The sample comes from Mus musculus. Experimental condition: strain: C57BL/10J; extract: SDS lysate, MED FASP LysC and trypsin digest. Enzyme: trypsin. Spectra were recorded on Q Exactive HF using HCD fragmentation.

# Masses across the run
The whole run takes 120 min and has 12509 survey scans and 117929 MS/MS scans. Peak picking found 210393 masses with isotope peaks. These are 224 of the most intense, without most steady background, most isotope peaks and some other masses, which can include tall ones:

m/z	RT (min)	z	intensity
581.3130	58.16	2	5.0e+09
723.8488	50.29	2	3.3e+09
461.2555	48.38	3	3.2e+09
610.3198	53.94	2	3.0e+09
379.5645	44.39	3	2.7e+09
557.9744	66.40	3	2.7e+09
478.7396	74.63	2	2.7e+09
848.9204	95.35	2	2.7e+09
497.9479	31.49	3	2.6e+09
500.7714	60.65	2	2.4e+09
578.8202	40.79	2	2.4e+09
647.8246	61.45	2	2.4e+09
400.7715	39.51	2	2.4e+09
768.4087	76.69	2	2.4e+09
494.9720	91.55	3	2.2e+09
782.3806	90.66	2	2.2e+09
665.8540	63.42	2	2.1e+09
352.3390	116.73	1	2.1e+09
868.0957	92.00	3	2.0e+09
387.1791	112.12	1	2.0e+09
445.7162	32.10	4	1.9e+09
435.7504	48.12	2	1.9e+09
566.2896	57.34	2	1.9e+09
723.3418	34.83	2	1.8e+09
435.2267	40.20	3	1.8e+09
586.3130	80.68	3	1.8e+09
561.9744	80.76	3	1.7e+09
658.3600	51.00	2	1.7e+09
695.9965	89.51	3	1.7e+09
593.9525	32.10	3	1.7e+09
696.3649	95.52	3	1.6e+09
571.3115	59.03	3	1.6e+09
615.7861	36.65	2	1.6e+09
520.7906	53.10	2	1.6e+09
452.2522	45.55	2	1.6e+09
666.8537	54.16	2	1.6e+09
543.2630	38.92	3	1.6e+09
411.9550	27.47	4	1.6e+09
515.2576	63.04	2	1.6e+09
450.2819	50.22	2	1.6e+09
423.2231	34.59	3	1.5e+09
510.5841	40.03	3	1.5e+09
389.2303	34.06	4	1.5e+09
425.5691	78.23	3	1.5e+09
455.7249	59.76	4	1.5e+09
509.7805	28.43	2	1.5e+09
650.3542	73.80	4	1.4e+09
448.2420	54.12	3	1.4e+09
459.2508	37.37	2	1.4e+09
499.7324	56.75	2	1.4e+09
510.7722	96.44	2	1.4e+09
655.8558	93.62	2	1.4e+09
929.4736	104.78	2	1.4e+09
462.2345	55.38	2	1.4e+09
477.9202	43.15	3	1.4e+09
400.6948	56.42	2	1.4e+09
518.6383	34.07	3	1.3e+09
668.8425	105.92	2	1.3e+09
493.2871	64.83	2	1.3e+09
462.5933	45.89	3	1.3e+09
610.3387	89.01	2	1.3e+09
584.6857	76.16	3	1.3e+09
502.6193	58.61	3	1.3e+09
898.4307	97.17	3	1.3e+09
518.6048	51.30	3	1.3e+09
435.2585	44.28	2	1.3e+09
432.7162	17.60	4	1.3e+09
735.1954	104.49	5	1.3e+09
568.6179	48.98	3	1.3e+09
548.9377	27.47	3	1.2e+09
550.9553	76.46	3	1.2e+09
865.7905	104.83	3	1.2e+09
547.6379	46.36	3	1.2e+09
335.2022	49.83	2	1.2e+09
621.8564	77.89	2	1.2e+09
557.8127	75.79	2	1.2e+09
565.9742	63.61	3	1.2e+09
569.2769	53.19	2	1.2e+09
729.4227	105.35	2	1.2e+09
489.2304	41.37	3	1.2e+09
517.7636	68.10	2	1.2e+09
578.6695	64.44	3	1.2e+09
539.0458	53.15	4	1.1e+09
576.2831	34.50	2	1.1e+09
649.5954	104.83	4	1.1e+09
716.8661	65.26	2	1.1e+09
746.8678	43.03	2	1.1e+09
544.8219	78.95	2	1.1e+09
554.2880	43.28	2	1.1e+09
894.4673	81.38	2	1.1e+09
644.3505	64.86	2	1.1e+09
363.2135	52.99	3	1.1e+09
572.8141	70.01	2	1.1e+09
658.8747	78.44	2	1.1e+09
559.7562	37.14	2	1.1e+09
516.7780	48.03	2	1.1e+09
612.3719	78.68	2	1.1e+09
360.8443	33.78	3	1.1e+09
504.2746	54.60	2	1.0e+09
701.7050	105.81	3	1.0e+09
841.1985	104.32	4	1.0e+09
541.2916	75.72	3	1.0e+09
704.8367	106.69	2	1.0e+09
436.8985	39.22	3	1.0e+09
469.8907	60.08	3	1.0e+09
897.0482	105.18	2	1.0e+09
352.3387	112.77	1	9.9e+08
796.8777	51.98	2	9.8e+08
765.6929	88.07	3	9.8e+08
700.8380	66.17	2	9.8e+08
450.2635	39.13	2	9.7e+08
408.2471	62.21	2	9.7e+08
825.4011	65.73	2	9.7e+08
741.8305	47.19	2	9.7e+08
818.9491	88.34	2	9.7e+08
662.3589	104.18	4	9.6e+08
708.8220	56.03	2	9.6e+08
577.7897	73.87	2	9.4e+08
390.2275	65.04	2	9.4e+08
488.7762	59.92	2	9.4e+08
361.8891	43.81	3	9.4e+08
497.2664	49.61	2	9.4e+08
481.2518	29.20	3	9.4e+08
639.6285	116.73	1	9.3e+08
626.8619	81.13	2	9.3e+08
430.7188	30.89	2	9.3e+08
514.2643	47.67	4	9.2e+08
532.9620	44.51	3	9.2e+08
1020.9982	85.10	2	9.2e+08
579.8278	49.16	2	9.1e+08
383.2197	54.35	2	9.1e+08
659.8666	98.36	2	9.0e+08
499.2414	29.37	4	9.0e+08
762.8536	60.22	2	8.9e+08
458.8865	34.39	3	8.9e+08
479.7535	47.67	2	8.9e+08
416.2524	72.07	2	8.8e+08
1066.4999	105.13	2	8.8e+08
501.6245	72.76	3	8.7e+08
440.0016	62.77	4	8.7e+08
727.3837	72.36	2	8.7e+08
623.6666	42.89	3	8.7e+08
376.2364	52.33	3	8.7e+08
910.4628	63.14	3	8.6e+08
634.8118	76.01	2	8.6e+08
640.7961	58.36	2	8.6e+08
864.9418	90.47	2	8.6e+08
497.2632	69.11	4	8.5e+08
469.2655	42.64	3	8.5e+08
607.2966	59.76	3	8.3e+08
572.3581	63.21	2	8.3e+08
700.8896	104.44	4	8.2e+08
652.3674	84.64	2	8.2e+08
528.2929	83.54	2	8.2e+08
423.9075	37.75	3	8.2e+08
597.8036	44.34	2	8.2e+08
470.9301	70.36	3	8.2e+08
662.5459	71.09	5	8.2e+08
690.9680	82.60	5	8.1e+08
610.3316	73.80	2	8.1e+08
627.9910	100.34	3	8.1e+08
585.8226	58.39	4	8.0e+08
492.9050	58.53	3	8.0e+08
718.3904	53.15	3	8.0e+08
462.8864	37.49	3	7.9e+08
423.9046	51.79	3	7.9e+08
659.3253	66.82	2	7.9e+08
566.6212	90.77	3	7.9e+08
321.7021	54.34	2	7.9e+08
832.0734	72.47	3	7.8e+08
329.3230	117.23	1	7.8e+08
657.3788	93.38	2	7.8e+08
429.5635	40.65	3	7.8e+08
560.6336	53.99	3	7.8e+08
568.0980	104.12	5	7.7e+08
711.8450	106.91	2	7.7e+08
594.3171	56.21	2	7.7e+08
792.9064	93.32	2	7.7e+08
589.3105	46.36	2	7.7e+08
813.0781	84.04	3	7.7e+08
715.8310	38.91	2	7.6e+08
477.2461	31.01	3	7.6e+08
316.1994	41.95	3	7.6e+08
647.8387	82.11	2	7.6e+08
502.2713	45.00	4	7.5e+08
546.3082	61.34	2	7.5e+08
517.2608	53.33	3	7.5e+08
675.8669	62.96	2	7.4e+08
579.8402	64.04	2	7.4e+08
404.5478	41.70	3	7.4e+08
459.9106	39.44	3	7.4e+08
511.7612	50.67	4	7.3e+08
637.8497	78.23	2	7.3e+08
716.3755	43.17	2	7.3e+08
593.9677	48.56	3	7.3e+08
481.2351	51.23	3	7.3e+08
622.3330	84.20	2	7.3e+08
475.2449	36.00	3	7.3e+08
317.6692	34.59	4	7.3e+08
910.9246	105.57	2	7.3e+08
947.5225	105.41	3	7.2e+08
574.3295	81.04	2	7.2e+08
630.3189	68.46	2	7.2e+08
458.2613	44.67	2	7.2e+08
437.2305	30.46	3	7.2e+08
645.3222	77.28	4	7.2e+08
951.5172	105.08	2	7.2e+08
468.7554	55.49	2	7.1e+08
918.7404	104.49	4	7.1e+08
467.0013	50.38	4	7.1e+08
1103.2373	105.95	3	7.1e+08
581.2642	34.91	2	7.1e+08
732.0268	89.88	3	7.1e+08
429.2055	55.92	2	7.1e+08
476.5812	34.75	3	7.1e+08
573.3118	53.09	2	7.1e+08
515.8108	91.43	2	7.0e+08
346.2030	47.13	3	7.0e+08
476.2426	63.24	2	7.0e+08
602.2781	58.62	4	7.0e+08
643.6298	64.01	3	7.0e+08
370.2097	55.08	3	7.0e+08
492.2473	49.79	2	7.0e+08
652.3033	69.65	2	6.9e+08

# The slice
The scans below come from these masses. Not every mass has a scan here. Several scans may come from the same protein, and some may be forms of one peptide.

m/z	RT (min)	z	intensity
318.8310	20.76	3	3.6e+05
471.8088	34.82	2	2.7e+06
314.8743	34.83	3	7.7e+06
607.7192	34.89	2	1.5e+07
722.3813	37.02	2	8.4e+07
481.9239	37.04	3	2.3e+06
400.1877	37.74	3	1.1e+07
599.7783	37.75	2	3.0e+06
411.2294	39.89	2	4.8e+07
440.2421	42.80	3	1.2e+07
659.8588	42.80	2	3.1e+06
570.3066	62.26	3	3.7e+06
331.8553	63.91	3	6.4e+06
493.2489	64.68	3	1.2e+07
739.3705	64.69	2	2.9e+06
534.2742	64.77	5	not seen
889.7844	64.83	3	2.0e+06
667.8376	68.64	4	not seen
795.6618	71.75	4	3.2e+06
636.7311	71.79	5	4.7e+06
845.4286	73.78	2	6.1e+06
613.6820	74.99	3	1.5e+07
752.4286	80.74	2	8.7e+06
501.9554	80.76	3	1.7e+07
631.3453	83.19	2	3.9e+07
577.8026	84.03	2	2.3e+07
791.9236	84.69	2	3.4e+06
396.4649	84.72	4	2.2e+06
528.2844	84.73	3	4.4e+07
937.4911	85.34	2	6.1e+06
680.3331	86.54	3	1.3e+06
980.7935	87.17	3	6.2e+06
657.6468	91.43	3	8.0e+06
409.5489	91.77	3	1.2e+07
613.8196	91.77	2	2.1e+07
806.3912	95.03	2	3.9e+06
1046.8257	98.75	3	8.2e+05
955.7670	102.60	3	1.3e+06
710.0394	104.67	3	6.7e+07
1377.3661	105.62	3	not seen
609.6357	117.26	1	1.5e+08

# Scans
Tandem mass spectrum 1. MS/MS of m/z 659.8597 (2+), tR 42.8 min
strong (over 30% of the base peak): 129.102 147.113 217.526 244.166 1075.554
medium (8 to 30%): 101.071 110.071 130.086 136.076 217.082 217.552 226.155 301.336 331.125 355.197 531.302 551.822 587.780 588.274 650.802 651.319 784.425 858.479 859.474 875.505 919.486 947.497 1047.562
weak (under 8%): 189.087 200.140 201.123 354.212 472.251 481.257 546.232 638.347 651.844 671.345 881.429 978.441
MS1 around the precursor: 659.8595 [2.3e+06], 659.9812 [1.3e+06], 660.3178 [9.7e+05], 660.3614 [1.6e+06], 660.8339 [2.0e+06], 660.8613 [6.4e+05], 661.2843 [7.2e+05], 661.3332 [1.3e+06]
Call: TDNIARIYQPK
Probability: 99%
Competing matches: n/a
Fragment assignments: 244.166 y2, 1075.554 b9, 147.113 y1, 129.102 y1-18, 226.155 y2-18, 551.822 y9^2, 947.497 b8, 1047.562 a9, 217.082 b2, 875.505 y7, 130.086 y1-17, 331.125 b3, 136.076 imm Y, 355.197 y3-17, 101.071 imm Q, 784.425 b7, 858.479 y7-17, 354.212 y3-18, 671.345 b6, 189.087 a2

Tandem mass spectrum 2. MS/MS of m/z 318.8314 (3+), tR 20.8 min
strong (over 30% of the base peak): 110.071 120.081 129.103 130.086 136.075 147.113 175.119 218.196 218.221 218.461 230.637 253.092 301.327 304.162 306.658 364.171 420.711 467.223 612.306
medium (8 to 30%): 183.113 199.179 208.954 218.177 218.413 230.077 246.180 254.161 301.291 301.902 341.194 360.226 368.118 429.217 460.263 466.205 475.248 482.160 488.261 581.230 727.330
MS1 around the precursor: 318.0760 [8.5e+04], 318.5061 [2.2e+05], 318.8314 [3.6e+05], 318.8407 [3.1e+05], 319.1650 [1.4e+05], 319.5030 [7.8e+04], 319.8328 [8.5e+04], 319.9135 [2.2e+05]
Call: PRSFYER
Probability: 99%
Competing matches: n/a
Fragment assignments: 136.075 imm Y, 120.081 imm F, 467.223 y3, 304.162 y2, 175.119 y1, 488.261 b4, 429.217 y6^2, 254.161 b2, 341.194 b3, 460.263 a4

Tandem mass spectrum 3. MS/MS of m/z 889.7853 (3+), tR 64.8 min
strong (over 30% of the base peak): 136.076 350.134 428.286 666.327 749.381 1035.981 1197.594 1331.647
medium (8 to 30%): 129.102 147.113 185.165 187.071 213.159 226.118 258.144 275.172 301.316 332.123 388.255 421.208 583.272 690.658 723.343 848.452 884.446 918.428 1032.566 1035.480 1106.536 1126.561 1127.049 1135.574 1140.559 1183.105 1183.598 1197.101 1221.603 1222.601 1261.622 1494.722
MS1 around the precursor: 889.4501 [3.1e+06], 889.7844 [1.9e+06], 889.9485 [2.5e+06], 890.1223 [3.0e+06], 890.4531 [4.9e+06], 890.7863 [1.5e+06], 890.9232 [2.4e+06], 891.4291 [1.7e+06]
Call: RYEFQGNHFQVTRGDYAPILQK
Probability: 30%
Competing matches: RYEFQGNHFQVTRGDYAPIIQK (prob. 30%)
I/L variants: identical fragment masses.
Fragment assignments for the first candidate: 1035.981 b17^2+i, 136.076 imm Y, 1197.594 b20^2+i, 1035.480 b17^2, 1140.559 b19^2, 147.113 y1, 1197.101 b20^2, 258.144 y2-17, 918.428 b15^2, 129.102 y1-18, 388.255 y3, 275.172 y2
Likely also present: EGYVPQEEVPVYENK, 2+, precursor 890.42. Ions: 187.071 b2, 350.134 b3, 749.381 y6, 848.452 y7, 1106.536 y9, 1331.647 y11

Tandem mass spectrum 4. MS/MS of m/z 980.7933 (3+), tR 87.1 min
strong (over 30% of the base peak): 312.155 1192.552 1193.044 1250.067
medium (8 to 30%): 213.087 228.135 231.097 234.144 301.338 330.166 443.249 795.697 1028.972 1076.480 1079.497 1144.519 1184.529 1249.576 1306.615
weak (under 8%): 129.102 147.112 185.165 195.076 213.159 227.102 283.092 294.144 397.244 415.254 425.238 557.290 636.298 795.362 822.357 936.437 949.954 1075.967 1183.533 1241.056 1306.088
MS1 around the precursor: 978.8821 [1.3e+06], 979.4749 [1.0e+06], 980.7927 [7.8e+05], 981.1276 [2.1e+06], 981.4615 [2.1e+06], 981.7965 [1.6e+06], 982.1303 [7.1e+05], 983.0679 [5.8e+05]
Call: ETVINPETGEQIQSWYRSGETWDSK
Probability: 90%
Competing matches: n/a
Fragment assignments: 1193.044 y20^2+i, 1192.552 y20^2, 312.155 b3-18, 1250.067 y21^2+i, 330.166 b3, 213.087 b2-18, 234.144 y2, 1249.576 y21^2, 1079.497 y18^2, 231.097 b2, 1028.972 y17^2, 443.249 b4, 1144.519 b20-17^2, 228.135 internal IN, 129.102 y1-18, 1183.533 y20-18^2, 425.238 b4-18, 557.290 b5, 185.165 internal VI-28, 636.298 y5, 822.357 y7, 1306.088 y22^2, 147.112 y1, 227.102 internal PE, 415.254 a4, 1241.056 y21-17^2, 213.159 internal VI

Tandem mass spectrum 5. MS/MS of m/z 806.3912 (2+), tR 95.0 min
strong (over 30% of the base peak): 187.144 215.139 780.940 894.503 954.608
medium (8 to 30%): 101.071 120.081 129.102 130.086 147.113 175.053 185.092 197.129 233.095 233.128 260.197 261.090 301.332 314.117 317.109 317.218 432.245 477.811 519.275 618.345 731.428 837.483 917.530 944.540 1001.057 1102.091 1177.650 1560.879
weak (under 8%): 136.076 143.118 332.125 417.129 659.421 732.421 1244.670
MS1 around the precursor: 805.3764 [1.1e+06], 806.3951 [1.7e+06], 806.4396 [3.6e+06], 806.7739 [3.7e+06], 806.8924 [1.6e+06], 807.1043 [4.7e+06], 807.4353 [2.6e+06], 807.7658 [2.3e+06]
Call: EMACPYSVLVSGDIK
Probability: 98%
Competing matches: n/a
Fragment assignments: 1177.650 y11, 147.113 y1, 233.095 a2, 129.102 y1-18, 519.275 y5, 314.117 b3-18, 261.090 b2, 731.428 y7, 130.086 y1-17, 432.245 y4, 917.530 y9, 260.197 y2, 618.345 y6, 417.129 b4-18, 332.125 b3, 136.076 imm Y

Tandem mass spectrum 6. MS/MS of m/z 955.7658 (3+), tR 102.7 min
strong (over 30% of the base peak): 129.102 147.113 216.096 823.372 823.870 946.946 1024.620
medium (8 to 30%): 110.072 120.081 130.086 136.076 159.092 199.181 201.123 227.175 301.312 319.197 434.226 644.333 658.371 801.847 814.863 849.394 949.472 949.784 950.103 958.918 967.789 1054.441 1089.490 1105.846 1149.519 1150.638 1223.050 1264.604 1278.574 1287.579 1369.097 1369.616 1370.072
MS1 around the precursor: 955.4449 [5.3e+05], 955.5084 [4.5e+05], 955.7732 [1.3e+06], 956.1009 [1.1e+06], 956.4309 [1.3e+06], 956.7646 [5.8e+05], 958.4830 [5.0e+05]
Call: KYEFGESDLRSACDTVDTWLDDTAK
Probability: 90%
Competing matches: n/a
Fragment assignments: 129.102 y1-18, 823.372 b7-18, 147.113 y1, 946.946 y17-17^2, 1287.579 y23^2, 136.076 imm Y, 120.081 imm F, 1149.519 y21^2, 1369.097 y24^2, 949.472 y8, 1223.050 y22^2, 644.333 y6-18, 130.086 y1-17, 434.226 y4, 319.197 y3, 950.103 prec-17^3, 1278.574 y23-18^2, 159.092 imm W, 201.123 y2-17, 1264.604 y11, 958.918 b17^2

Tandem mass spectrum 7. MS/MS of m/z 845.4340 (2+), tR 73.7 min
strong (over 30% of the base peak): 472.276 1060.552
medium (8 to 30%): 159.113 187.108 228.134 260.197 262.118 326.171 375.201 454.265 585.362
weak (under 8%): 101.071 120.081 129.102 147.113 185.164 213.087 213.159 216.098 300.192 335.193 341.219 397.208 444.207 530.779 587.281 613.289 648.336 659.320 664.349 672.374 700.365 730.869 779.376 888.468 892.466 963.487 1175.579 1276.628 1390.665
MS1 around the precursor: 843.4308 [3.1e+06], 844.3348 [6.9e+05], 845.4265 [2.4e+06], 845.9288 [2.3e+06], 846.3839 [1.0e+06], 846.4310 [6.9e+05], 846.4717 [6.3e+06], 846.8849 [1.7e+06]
Call: SVLNTDPALDSELTSK
Probability: 99%
Competing matches: n/a
Fragment assignments: 1060.552 y10, 187.108 b2, 159.113 a2, 1175.579 y11, 147.113 y1, 1276.628 y12, 444.207 internal LNTD, 129.102 y1-18, 530.779 y10^2, 300.192 b3, 779.376 y7, 664.349 y6, 1390.665 y13, 397.208 b4-17, 613.289 b6-17, 892.466 y8, 335.193 y3

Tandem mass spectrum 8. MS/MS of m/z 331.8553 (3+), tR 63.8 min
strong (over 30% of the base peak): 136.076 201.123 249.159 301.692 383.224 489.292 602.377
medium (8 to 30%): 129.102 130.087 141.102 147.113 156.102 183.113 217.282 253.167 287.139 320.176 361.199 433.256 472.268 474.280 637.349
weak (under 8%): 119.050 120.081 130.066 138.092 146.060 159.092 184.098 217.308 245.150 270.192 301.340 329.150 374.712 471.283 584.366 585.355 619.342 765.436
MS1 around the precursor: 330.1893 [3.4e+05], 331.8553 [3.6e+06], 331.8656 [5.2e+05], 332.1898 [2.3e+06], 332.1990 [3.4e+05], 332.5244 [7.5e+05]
Call: DLYIRWK
Probability: 95%
Competing matches: n/a
Fragment assignments: 136.076 imm Y, 201.123 a2, 383.224 y5^2, 301.692 y4^2, 602.377 y4, 489.292 y3, 129.102 y1-18, 147.113 y1, 130.087 y1-17, 433.256 internal YIR, 472.268 y3-17, 585.355 y4-17, 765.436 y5, 471.283 y3-18, 270.192 internal IR, 245.150 y3^2, 374.712 y5-17^2, 159.092 imm W, 584.366 y4-18

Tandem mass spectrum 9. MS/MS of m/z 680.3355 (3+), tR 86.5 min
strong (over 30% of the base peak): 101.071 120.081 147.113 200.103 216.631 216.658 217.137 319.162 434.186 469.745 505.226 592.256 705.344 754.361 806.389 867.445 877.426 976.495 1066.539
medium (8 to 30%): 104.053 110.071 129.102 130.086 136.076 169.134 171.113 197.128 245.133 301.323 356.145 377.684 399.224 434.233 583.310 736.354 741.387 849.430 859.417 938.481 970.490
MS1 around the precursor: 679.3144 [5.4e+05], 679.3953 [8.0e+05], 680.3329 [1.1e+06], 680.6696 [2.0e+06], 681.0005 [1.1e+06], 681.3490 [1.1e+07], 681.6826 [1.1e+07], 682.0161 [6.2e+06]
Call: MLAQYVESFTQGSIEAHK
Probability: 60%
Competing matches: n/a
Fragment assignments: 217.137 a2, 120.081 imm F, 101.071 imm Q, 147.113 y1, 741.387 y7, 136.076 imm Y, 129.102 y1-18, 245.133 b2, 104.053 imm M, 110.071 imm H, 970.490 y9, 130.086 y1-17

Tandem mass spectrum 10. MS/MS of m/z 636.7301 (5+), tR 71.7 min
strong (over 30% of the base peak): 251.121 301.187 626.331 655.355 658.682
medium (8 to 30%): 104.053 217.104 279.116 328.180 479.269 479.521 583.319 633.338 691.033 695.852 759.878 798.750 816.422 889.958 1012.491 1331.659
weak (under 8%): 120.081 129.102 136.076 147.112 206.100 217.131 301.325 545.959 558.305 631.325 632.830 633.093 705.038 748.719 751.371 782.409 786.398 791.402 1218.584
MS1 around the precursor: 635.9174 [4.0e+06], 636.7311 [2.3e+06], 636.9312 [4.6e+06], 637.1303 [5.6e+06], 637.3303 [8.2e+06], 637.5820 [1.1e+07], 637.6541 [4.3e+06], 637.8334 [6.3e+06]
Call: VLMGRVPDRGGRPNEIEPPPPEMPPWQK
Probability: 90%
Competing matches: n/a
Fragment assignments: 626.331 b17^3, 658.682 b18^3, 655.355 y5, 798.750 b22^3, 104.053 imm M, 1012.491 y8, 583.319 b16^3, 691.033 b19^3, 328.180 y5^2, 147.112 y1, 786.398 y6, 558.305 y4, 129.102 y1-18

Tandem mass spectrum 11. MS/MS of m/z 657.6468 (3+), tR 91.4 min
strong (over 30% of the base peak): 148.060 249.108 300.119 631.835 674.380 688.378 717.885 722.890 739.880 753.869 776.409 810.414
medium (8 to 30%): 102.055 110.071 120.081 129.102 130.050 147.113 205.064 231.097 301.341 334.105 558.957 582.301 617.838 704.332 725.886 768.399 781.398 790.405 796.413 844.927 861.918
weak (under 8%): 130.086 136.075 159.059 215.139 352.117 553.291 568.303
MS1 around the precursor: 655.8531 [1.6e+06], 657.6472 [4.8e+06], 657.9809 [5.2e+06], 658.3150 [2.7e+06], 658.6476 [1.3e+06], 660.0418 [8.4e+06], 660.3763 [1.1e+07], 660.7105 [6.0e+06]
Call: EDPRSFYERGVAVLCTE
Probability: 90%
Competing matches: n/a
Fragment assignments: 148.060 y1, 249.108 y2, 753.869 b13^2, 810.414 b14^2, 704.332 b12^2, 130.050 y1-18, 231.097 y2-18, 102.055 a1, 861.918 b15^2, 120.081 imm F, 334.105 y3-18, 352.117 y3, 136.075 imm Y

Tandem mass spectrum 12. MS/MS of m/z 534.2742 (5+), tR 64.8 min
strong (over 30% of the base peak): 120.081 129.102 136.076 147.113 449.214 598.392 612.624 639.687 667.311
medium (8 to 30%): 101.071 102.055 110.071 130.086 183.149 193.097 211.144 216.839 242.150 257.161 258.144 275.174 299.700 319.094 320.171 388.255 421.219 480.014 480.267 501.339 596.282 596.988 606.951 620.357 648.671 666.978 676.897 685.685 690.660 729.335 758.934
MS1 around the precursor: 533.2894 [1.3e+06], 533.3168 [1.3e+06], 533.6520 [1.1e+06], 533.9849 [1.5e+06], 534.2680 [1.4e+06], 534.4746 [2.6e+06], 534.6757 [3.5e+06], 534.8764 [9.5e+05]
Call: RYEFQGNHFQVTRGDYAPILQK
Probability: 50%
Competing matches: RYEFQGNHFQVTRGDYAPIIQK (prob. 50%)
I/L variants: identical fragment masses.
Fragment assignments for the first candidate: 120.081 imm F, 612.624 b15^3, 449.214 b3, 136.076 imm Y, 147.113 y1, 667.311 b16^3+i, 598.392 y5, 129.102 y1-18, 299.700 y5^2, 666.978 b16^3, 388.255 y3, 258.144 y2-17, 110.071 imm H, 596.282 b4, 130.086 y1-17, 690.660 b17^3, 320.171 b2, 101.071 imm Q, 102.055 imm E, 183.149 internal PI-28, 421.219 a3, 211.144 internal PI, 275.174 y2, 648.671 y17^3, 257.161 y2-18, 242.150 internal LQ, 501.339 y4

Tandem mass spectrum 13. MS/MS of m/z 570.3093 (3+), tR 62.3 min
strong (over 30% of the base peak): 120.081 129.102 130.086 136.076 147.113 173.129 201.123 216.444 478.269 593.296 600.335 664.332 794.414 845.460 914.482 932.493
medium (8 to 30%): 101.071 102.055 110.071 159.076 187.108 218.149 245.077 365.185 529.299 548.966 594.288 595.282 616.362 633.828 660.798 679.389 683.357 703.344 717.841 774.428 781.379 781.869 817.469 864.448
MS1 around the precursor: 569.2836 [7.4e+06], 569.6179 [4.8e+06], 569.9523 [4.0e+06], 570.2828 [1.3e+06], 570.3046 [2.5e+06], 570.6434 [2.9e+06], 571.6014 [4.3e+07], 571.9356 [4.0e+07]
Call: FQRAITGASLADIM[+15.9949]AK
Probability: 99%
Competing matches: n/a
Fragment assignments: 664.332 y6, 120.081 imm F, 129.102 y1-18, 147.113 y1, 914.482 b9-18, 932.493 b9, 600.335 y6-64, 593.296 y5, 130.086 y1-17, 845.460 b8, 478.269 y4, 201.123 y2-17, 529.299 y5-64, 101.071 imm Q, 774.428 b7, 218.149 y2, 616.362 b5, 864.448 y8, 817.469 a8, 365.185 y3, 159.076 internal TG

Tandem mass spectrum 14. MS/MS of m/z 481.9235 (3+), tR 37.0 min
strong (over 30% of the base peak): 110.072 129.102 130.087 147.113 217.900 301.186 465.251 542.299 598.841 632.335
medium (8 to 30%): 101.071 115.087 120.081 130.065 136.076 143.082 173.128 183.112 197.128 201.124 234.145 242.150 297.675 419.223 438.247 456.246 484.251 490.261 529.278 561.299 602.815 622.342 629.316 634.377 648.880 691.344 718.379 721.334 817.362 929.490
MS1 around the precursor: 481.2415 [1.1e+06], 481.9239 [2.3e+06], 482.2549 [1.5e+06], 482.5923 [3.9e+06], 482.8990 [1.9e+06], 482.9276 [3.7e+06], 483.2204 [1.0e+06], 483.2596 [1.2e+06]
Call: QLQNISQAAASGGAK
Probability: 99%
Competing matches: n/a
Fragment assignments: 147.113 y1, 129.102 y1-18, 130.087 y1-17, 632.335 y8, 561.299 y7, 490.261 y6, 101.071 a1, 201.124 y2-17, 419.223 y5, 484.251 b4, 242.150 b2

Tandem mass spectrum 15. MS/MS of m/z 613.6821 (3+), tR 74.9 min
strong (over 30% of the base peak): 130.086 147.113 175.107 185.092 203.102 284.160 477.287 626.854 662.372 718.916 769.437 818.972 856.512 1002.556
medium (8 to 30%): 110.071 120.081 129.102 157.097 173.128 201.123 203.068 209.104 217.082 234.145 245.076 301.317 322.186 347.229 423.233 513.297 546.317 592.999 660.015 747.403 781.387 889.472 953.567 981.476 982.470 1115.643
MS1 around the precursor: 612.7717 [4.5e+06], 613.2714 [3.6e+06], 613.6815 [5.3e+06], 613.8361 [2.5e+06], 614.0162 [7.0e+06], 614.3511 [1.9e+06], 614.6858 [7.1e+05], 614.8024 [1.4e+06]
Call: TTVTLAHLLAAREDLSK
Probability: 99%
Competing matches: n/a
Fragment assignments: 769.437 y14^2, 818.972 y15^2, 175.107 a2, 130.086 y1-17, 662.372 y12^2, 203.102 b2, 626.854 y11^2, 185.092 b2-18, 1002.556 y9, 718.916 y13^2, 284.160 b3-18, 147.113 y1, 129.102 y1-18, 1115.643 y10, 245.076 internal ED, 889.472 y8, 173.128 internal TV-28, 110.071 imm H, 201.123 internal TV, 234.145 y2, 347.229 y3, 322.186 internal LAH, 217.082 internal ED-28, 209.104 internal AH, 513.297 y14^3, 747.403 y6, 546.317 y15^3, 423.233 internal TLAH

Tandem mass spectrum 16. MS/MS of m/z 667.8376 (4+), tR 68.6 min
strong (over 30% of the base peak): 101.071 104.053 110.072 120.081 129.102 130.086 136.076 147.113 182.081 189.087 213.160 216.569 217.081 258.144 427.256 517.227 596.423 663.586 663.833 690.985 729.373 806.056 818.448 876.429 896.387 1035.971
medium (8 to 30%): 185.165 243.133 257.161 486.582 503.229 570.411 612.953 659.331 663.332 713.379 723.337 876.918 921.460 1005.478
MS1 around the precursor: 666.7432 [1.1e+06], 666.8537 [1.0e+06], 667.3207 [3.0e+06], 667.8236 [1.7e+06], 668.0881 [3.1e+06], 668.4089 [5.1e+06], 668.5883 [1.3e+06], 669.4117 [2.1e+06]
Call: RYEFQGN[+0.9840]HFQVTRGDYAPILQK
Probability: 40%
Competing matches: RYEFQGN[+0.9840]HFQVTRGDYAPIIQK (prob. 40%)
I/L variants: identical fragment masses.
Fragment assignments for the first candidate: 690.985 b17^3, 136.076 imm Y, 147.113 y1, 1035.971 b17^2, 129.102 y1-18, 120.081 imm F, 517.227 b8^2, 663.586 prec-17^4, 130.086 y1-17, 258.144 y2-17, 663.833 prec-17^4+i, 896.387 b7, 110.072 imm H, 818.448 y14^2, 101.071 imm Q, 723.337 b18^3, 663.332 prec-18^4, 612.953 b15^3, 257.161 y2-18

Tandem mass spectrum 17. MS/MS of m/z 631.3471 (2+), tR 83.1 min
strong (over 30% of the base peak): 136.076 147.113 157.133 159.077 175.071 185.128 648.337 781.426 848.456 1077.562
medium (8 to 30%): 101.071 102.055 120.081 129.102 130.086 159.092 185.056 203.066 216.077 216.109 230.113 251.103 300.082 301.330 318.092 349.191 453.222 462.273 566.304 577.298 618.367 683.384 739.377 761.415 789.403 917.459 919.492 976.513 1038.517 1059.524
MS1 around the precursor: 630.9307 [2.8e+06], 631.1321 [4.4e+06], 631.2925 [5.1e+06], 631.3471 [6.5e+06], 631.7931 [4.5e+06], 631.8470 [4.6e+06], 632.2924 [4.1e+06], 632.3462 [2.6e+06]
Call: AITGASLADIMAK
Probability: 99%
Competing matches: n/a
Fragment assignments: 157.133 a2, 185.128 b2, 1077.562 y11, 147.113 y1, 159.077 internal TG, 848.456 y8, 648.337 y6, 976.513 y10, 129.102 y1-18, 349.191 y3, 130.086 y1-17, 462.273 y4, 577.298 y5, 230.113 internal TGA, 919.492 y9, 761.415 y7
Likely also present: DSDYYNMLLK, 2+, precursor 631.29. Ions: 203.066 b2, 318.092 b3, 618.367 y5, 781.426 y6, 1059.524 y8

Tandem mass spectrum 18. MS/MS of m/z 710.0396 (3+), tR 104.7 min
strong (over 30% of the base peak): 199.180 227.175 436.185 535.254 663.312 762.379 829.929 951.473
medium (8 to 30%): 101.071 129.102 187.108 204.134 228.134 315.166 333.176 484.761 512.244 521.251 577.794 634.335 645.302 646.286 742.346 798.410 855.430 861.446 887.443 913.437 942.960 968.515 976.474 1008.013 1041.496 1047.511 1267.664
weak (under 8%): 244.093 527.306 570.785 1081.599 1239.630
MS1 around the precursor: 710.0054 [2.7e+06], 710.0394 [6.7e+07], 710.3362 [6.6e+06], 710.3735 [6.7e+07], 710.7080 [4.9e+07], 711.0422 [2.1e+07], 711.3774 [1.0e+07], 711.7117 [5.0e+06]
Call: LLQDVRQDLADVVQVCEGK
Probability: 99%
Competing matches: n/a
Fragment assignments: 199.180 a2, 762.379 y7, 951.473 y17^2, 436.185 y4, 663.312 y6, 227.175 b2, 535.254 y5, 829.929 y15^2, 646.286 y6-17, 204.134 y2, 976.474 y9, 968.515 b8, 1267.664 b11, 101.071 imm Q, 634.335 b11^2, 942.960 y17-17^2, 887.443 y16^2, 484.761 b8^2, 1047.511 y10, 861.446 y8, 228.134 internal VQ, 333.176 y3, 1008.013 y18^2, 315.166 y3-18, 645.302 y6-18, 129.102 y1-18, 187.108 y2-17, 244.093 internal QD, 1081.599 b9

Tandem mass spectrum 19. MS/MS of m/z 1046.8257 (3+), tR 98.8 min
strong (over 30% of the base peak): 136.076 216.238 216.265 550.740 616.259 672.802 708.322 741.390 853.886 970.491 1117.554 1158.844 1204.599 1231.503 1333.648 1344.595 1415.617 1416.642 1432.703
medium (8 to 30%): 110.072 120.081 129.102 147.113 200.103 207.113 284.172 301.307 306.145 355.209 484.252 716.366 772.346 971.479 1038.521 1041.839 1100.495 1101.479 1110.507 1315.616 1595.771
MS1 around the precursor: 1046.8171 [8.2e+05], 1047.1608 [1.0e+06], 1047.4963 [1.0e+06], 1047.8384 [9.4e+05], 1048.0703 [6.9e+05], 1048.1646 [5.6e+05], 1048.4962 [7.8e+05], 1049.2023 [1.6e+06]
Call: AYAANSHQEQMLAQYVESFTQGSIEAHK
Probability: 99%
Competing matches: n/a
Fragment assignments: 1333.648 y12, 1204.599 y11, 970.491 y9, 616.259 b11^2, 672.802 b12^2, 853.886 b15^2, 1432.703 y13, 741.390 y7, 1231.503 b11, 136.076 imm Y, 550.740 b10^2, 1415.617 b13, 708.322 b13^2, 1117.554 y10, 1344.595 b12, 147.113 y1, 772.346 b14^2, 1100.495 b10, 484.252 y4, 1595.771 y14, 110.072 imm H, 1315.616 y12-18, 355.209 y3, 284.172 y2, 129.102 y1-18, 120.081 imm F, 207.113 a2, 306.145 b3, 200.103 internal AQ

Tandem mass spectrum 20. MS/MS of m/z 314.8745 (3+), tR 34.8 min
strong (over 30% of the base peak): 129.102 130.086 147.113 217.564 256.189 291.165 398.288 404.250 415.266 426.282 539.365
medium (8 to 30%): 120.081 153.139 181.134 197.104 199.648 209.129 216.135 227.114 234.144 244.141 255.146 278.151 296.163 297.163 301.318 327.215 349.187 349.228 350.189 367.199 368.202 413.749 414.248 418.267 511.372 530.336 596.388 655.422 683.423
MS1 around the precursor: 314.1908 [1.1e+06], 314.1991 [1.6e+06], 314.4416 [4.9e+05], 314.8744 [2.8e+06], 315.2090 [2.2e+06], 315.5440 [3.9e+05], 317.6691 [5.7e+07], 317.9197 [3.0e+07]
Call: LGRVILGSK
Probability: 99%
Competing matches: n/a
Fragment assignments: 129.102 y1-18, 147.113 y1, 415.266 y8^2, 130.086 y1-17, 291.165 y3, 539.365 b5, 398.288 a4, 426.282 b4, 404.250 y4, 234.144 y2, 327.215 b3, 511.372 a5, 216.135 y2-18

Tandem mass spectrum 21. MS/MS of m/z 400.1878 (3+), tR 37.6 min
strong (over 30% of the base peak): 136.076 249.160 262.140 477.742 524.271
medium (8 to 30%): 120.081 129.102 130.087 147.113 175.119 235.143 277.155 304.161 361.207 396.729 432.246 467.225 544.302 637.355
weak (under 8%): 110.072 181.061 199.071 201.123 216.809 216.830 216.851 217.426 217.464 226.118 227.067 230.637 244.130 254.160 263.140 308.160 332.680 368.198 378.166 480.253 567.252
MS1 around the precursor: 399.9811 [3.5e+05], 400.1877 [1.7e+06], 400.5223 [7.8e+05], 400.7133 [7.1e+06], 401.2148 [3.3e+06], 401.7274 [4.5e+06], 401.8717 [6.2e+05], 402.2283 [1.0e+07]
Relative to scan 2, this peptide measures about 244.07 Da heavier. Shared peaks include scan 2's y1, y2 and y3.
Call: EDPRSFYER
Probability: 99%
Competing matches: n/a
Fragment assignments: 136.076 imm Y, 477.742 y7^2, 120.081 imm F, 467.225 y3, 175.119 y1, 304.161 y2, 567.252 b5-18, 227.067 b2-18

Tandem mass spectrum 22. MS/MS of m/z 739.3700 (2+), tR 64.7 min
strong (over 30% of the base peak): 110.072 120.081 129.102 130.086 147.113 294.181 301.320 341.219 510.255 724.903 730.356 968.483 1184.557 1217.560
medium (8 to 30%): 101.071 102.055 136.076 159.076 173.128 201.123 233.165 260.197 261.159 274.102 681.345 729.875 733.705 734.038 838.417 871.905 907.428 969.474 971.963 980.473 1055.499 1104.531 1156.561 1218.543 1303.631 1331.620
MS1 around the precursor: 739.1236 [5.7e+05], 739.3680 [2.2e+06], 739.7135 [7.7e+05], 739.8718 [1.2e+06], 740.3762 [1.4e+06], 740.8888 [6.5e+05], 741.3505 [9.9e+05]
Call: LFTTRSFDSEFK
Probability: 90%
Competing matches: n/a
Fragment assignments: 147.113 y1, 120.081 imm F, 1184.557 b10, 129.102 y1-18, 294.181 y2, 130.086 y1-17, 968.483 b8, 510.255 y4, 730.356 prec-18^2, 233.165 a2, 1331.620 b11, 1156.561 a10, 261.159 b2, 102.055 imm E, 1303.631 a11

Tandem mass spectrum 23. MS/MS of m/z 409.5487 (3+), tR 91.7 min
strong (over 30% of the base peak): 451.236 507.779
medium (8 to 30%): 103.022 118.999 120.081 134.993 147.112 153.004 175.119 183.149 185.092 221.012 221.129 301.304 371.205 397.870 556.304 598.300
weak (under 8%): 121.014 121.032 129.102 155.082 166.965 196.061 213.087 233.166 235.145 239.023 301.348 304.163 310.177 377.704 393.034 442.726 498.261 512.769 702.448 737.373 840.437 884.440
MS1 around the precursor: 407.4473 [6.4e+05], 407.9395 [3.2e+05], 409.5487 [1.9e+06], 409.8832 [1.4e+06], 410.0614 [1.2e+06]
Call: DPLFRFFER
Probability: 99%
Competing matches: n/a
Fragment assignments: 507.779 y7^2, 451.236 y3, 185.092 a2, 175.119 y1, 120.081 imm F, 556.304 y8^2, 371.205 y8^3, 598.300 y4, 213.087 b2, 737.373 y5-17, 377.704 y5^2, 884.440 y6-17, 442.726 y6-17^2, 304.163 y2

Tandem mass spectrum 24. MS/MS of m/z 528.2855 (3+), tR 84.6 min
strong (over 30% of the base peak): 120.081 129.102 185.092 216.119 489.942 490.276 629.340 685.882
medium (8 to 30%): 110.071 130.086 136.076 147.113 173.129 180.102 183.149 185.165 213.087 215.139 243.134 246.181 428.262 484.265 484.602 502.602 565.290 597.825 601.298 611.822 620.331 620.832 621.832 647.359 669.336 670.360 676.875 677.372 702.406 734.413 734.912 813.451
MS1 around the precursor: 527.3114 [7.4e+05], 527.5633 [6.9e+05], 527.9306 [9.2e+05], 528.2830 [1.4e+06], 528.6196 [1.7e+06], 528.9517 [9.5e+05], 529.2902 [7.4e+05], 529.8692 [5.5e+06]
Relative to scan 23, the neutral mass is about 356.21 Da heavier. The peaks in common include that scan's b2. Moved by the same mass, divided by the ion's charge: that scan's y7^2 to 685.882 (y10^2 here), y8^2 to 734.413 (y11^2 here), y8^3 to 489.942 (y11^3 here).
Call: DPLFRFFEREVK
Probability: 90%
Competing matches: n/a
Fragment assignments: 685.882 y10^2, 629.340 b5, 490.276 y11^3+i, 489.942 y11^3, 120.081 imm F, 185.092 a2, 129.102 y1-18, 677.372 y10-17^2, 147.113 y1, 130.086 y1-17, 213.087 b2, 246.181 y2, 620.832 y9-17^2, 734.912 y11^2+i, 676.875 y10-18^2, 734.413 y11^2, 669.336 b10^2, 620.331 y9-18^2

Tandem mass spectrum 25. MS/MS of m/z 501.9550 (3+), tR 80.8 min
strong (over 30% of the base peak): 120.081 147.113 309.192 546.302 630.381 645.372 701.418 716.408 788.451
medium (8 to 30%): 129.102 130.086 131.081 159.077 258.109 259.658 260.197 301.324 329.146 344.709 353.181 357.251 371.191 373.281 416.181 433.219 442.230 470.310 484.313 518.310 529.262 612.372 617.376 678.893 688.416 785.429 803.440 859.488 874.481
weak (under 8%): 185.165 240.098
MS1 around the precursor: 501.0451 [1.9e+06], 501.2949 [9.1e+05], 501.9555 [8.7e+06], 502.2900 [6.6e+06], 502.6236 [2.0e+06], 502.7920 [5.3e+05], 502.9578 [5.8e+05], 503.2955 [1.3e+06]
Call: FERLVASAEQLLK
Probability: 99%
Competing matches: n/a
Fragment assignments: 120.081 imm F, 788.451 y7, 645.372 b5, 546.302 b4, 630.381 y5, 147.113 y1, 716.408 b6, 701.418 y6, 433.219 b3, 859.488 y8, 260.197 y2, 130.086 y1-17, 617.376 a5, 131.081 internal AS-28, 159.077 internal AS, 129.102 y1-18, 373.281 y3, 678.893 y12^2, 518.310 a4, 484.313 y4-17, 785.429 b7-18, 688.416 a6, 803.440 b7, 329.146 internal AEQ, 416.181 internal SAEQ, 353.181 internal EQL-18, 874.481 b8, 612.372 y5-18, 258.109 internal EQ, 371.191 internal EQL, 442.230 internal AEQL, 240.098 internal EQ-18

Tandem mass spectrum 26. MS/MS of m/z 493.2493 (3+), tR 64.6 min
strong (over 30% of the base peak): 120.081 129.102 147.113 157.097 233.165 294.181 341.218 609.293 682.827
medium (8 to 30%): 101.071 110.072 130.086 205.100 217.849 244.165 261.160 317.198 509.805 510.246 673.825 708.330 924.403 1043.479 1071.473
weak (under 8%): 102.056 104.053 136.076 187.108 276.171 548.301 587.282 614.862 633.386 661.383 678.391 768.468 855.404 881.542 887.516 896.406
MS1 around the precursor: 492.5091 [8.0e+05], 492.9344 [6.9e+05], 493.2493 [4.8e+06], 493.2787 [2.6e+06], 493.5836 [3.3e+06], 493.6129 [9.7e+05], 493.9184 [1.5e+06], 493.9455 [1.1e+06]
Same neutral mass as scan 22, in a different charge state and at about the same time. The peaks in common include that scan's b2, y1 and y2.
Call: LFTTRSFDSEFK
Probability: 90%
Competing matches: n/a
Fragment assignments: 120.081 imm F, 609.293 y10^2, 147.113 y1, 233.165 a2, 294.181 y2, 129.102 y1-18, 682.827 y11^2, 130.086 y1-17, 673.825 y11-18^2, 261.160 b2, 102.056 imm E, 276.171 y2-18

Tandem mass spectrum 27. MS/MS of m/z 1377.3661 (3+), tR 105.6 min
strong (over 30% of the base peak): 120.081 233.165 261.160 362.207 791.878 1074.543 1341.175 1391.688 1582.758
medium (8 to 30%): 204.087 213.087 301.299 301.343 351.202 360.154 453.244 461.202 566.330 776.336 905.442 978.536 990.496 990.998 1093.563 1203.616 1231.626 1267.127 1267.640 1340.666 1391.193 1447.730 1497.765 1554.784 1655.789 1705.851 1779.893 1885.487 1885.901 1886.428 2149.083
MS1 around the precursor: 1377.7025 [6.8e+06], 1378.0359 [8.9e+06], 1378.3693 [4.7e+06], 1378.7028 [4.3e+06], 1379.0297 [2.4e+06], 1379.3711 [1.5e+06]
Call: FLTPDFTSLDVLTFAGSGIPAGINIPNYDDLRQTEGFK
Probability: 90%
Competing matches: n/a
Fragment assignments: 261.160 b2, 1074.543 y19^2, 233.165 a2, 791.878 y13^2, 1582.758 y13, 1391.688 y26^2+i, 120.081 imm F, 362.207 b3, 1341.175 y25^2+i, 566.330 internal PAGINI, 213.087 internal PD, 978.536 y8, 360.154 internal PDF, 1231.626 y23^2, 1093.563 y9, 1447.730 y27^2, 990.998 y17^2+i, 461.202 internal TPDF, 1554.784 y29^2, 1391.193 y26^2, 1267.127 y24^2, 351.202 y3, 453.244 internal PAGIN, 990.496 y17^2, 905.442 y15^2, 1340.666 y25^2

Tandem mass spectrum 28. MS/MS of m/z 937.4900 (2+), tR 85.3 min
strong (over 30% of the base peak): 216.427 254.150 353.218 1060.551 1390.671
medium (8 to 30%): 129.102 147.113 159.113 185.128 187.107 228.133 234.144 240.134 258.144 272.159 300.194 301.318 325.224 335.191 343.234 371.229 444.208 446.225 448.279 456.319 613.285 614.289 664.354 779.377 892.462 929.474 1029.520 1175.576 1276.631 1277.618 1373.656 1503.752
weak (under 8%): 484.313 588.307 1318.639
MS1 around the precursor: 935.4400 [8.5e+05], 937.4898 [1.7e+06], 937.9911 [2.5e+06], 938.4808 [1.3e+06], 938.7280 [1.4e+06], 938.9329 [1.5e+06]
Against scan 7, this peptide measures about 184.11 Da heavier. The peaks in common include scan 7's y3, y6, y7, y8, y10, y11, y12 and y13. Shifted by that mass: that scan's b2 to 371.229 (b4 here), b3 to 484.313 (b5 here).
Call: LASVLNTDPALDSELTSK
Probability: 99%
Competing matches: n/a
Fragment assignments: 1060.551 y10, 254.150 b3-18, 353.218 b4-18, 1390.671 y13, 1175.576 y11, 1276.631 y12, 272.159 b3, 371.229 b4, 1503.752 y14, 185.128 b2, 779.377 y7, 664.354 y6, 343.234 a4, 129.102 y1-18, 147.113 y1, 159.113 internal SV-28, 228.133 internal LN, 335.191 y3, 892.462 y8, 456.319 a5, 187.107 internal SV, 234.144 y2, 258.144 internal ASV, 240.134 internal ASV-18, 300.194 internal SVL, 448.279 y4, 444.208 internal LNTD, 613.285 internal PALDSE, 484.313 b5

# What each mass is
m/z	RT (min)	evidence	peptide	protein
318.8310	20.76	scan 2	PRSFYER	Dync1h1
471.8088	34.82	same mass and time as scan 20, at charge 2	LGRVILGSK	Dpp3
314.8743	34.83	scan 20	LGRVILGSK	Dpp3
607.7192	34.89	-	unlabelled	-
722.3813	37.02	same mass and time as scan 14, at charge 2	QLQNISQAAASGGAK	Dync1h1
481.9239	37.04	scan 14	QLQNISQAAASGGAK	Dync1h1
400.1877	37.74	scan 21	EDPRSFYER	Dync1h1
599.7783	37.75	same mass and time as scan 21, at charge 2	EDPRSFYER	Dync1h1
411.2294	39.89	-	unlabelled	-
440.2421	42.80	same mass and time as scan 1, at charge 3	TDNIARIYQPK	Fam98b
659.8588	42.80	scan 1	TDNIARIYQPK	Fam98b
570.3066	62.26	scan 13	FQRAITGASLADIM[+15.9949]AK	Rpl24
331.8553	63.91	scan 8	DLYIRWK	Dpp3
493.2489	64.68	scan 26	LFTTRSFDSEFK	Dync1h1
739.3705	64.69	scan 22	LFTTRSFDSEFK	Dync1h1
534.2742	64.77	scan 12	RYEFQGNHFQVTRGDYAPILQK (I or L uncertain)	Dpp3
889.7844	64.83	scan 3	RYEFQGNHFQVTRGDYAPILQK (only a guess)	Dpp3, if the peptide is right
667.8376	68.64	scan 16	RYEFQGN[+0.9840]HFQVTRGDYAPILQK (I or L uncertain)	Dpp3
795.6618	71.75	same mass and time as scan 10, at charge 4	VLMGRVPDRGGRPNEIEPPPPEMPPWQK	Fam98b (or a close relative)
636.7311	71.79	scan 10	VLMGRVPDRGGRPNEIEPPPPEMPPWQK	Fam98b (or a close relative)
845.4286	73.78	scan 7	SVLNTDPALDSELTSK	Dpp3
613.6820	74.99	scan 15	TTVTLAHLLAAREDLSK	Fam98b
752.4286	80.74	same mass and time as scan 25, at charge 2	FERLVASAEQLLK	Dpp3
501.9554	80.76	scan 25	FERLVASAEQLLK	Dpp3
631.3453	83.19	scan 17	AITGASLADIMAK	Rpl24
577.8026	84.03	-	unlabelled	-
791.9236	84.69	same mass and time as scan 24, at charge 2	DPLFRFFEREVK	Dync1h1
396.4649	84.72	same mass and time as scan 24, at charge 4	DPLFRFFEREVK	Dync1h1
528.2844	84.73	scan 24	DPLFRFFEREVK	Dync1h1
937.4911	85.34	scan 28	LASVLNTDPALDSELTSK	Dpp3
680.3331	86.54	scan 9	MLAQYVESFTQGSIEAHK (uncertain)	Dpp3, if the peptide is right
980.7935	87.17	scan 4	ETVINPETGEQIQSWYRSGETWDSK	Dpp3
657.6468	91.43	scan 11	EDPRSFYERGVAVLCTE	Dync1h1
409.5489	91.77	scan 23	DPLFRFFER	Dync1h1
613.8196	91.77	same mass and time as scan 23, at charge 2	DPLFRFFER	Dync1h1
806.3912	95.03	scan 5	EMACPYSVLVSGDIK	Fam98b
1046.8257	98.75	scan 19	AYAANSHQEQMLAQYVESFTQGSIEAHK	Dpp3
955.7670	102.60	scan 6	KYEFGESDLRSACDTVDTWLDDTAK	Dync1h1
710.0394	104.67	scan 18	LLQDVRQDLADVVQVCEGK	Dync1h1
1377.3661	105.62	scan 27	FLTPDFTSLDVLTFAGSGIPAGINIPNYDDLRQTEGFK	Dpp3
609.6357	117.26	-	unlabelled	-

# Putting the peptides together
- Scans 1, 5, 10 and 15: 4 peptides of Protein FAM98B (Fam98b, Q80VD1). These scans cover residues 90-104, 246-256, 264-280 and 300-327 of its 429 residues. 1 of the peptides could also come from a close relative.
- Scans 2, 6, 11, 14, 18, 21, 22, 23, 24 and 26: 9 peptides of Cytoplasmic dynein 1 heavy chain 1 (Dync1h1, Q9JHU4). These scans cover residues 4202-4226, 4270-4281, 4405-4416, 4421-4439, 4486-4500 and 4628-4644 of its 4644 residues.
- Scans 4, 7, 8, 12, 16, 19, 20, 25, 27 and 28: 9 peptides of Dipeptidyl peptidase 3 (Dpp3, Q99KK7). These scans cover residues 123-131, 216-233, 236-257, 267-294, 343-355, 368-405, 433-439 and 474-498 of its 738 residues. Scans 3 and 9 may belong here too.
- Scans 13 and 17: 2 peptides of Large ribosomal subunit protein eL24 (Rpl24, Q8BP67). These scans cover residues 78-93 of its 157 residues.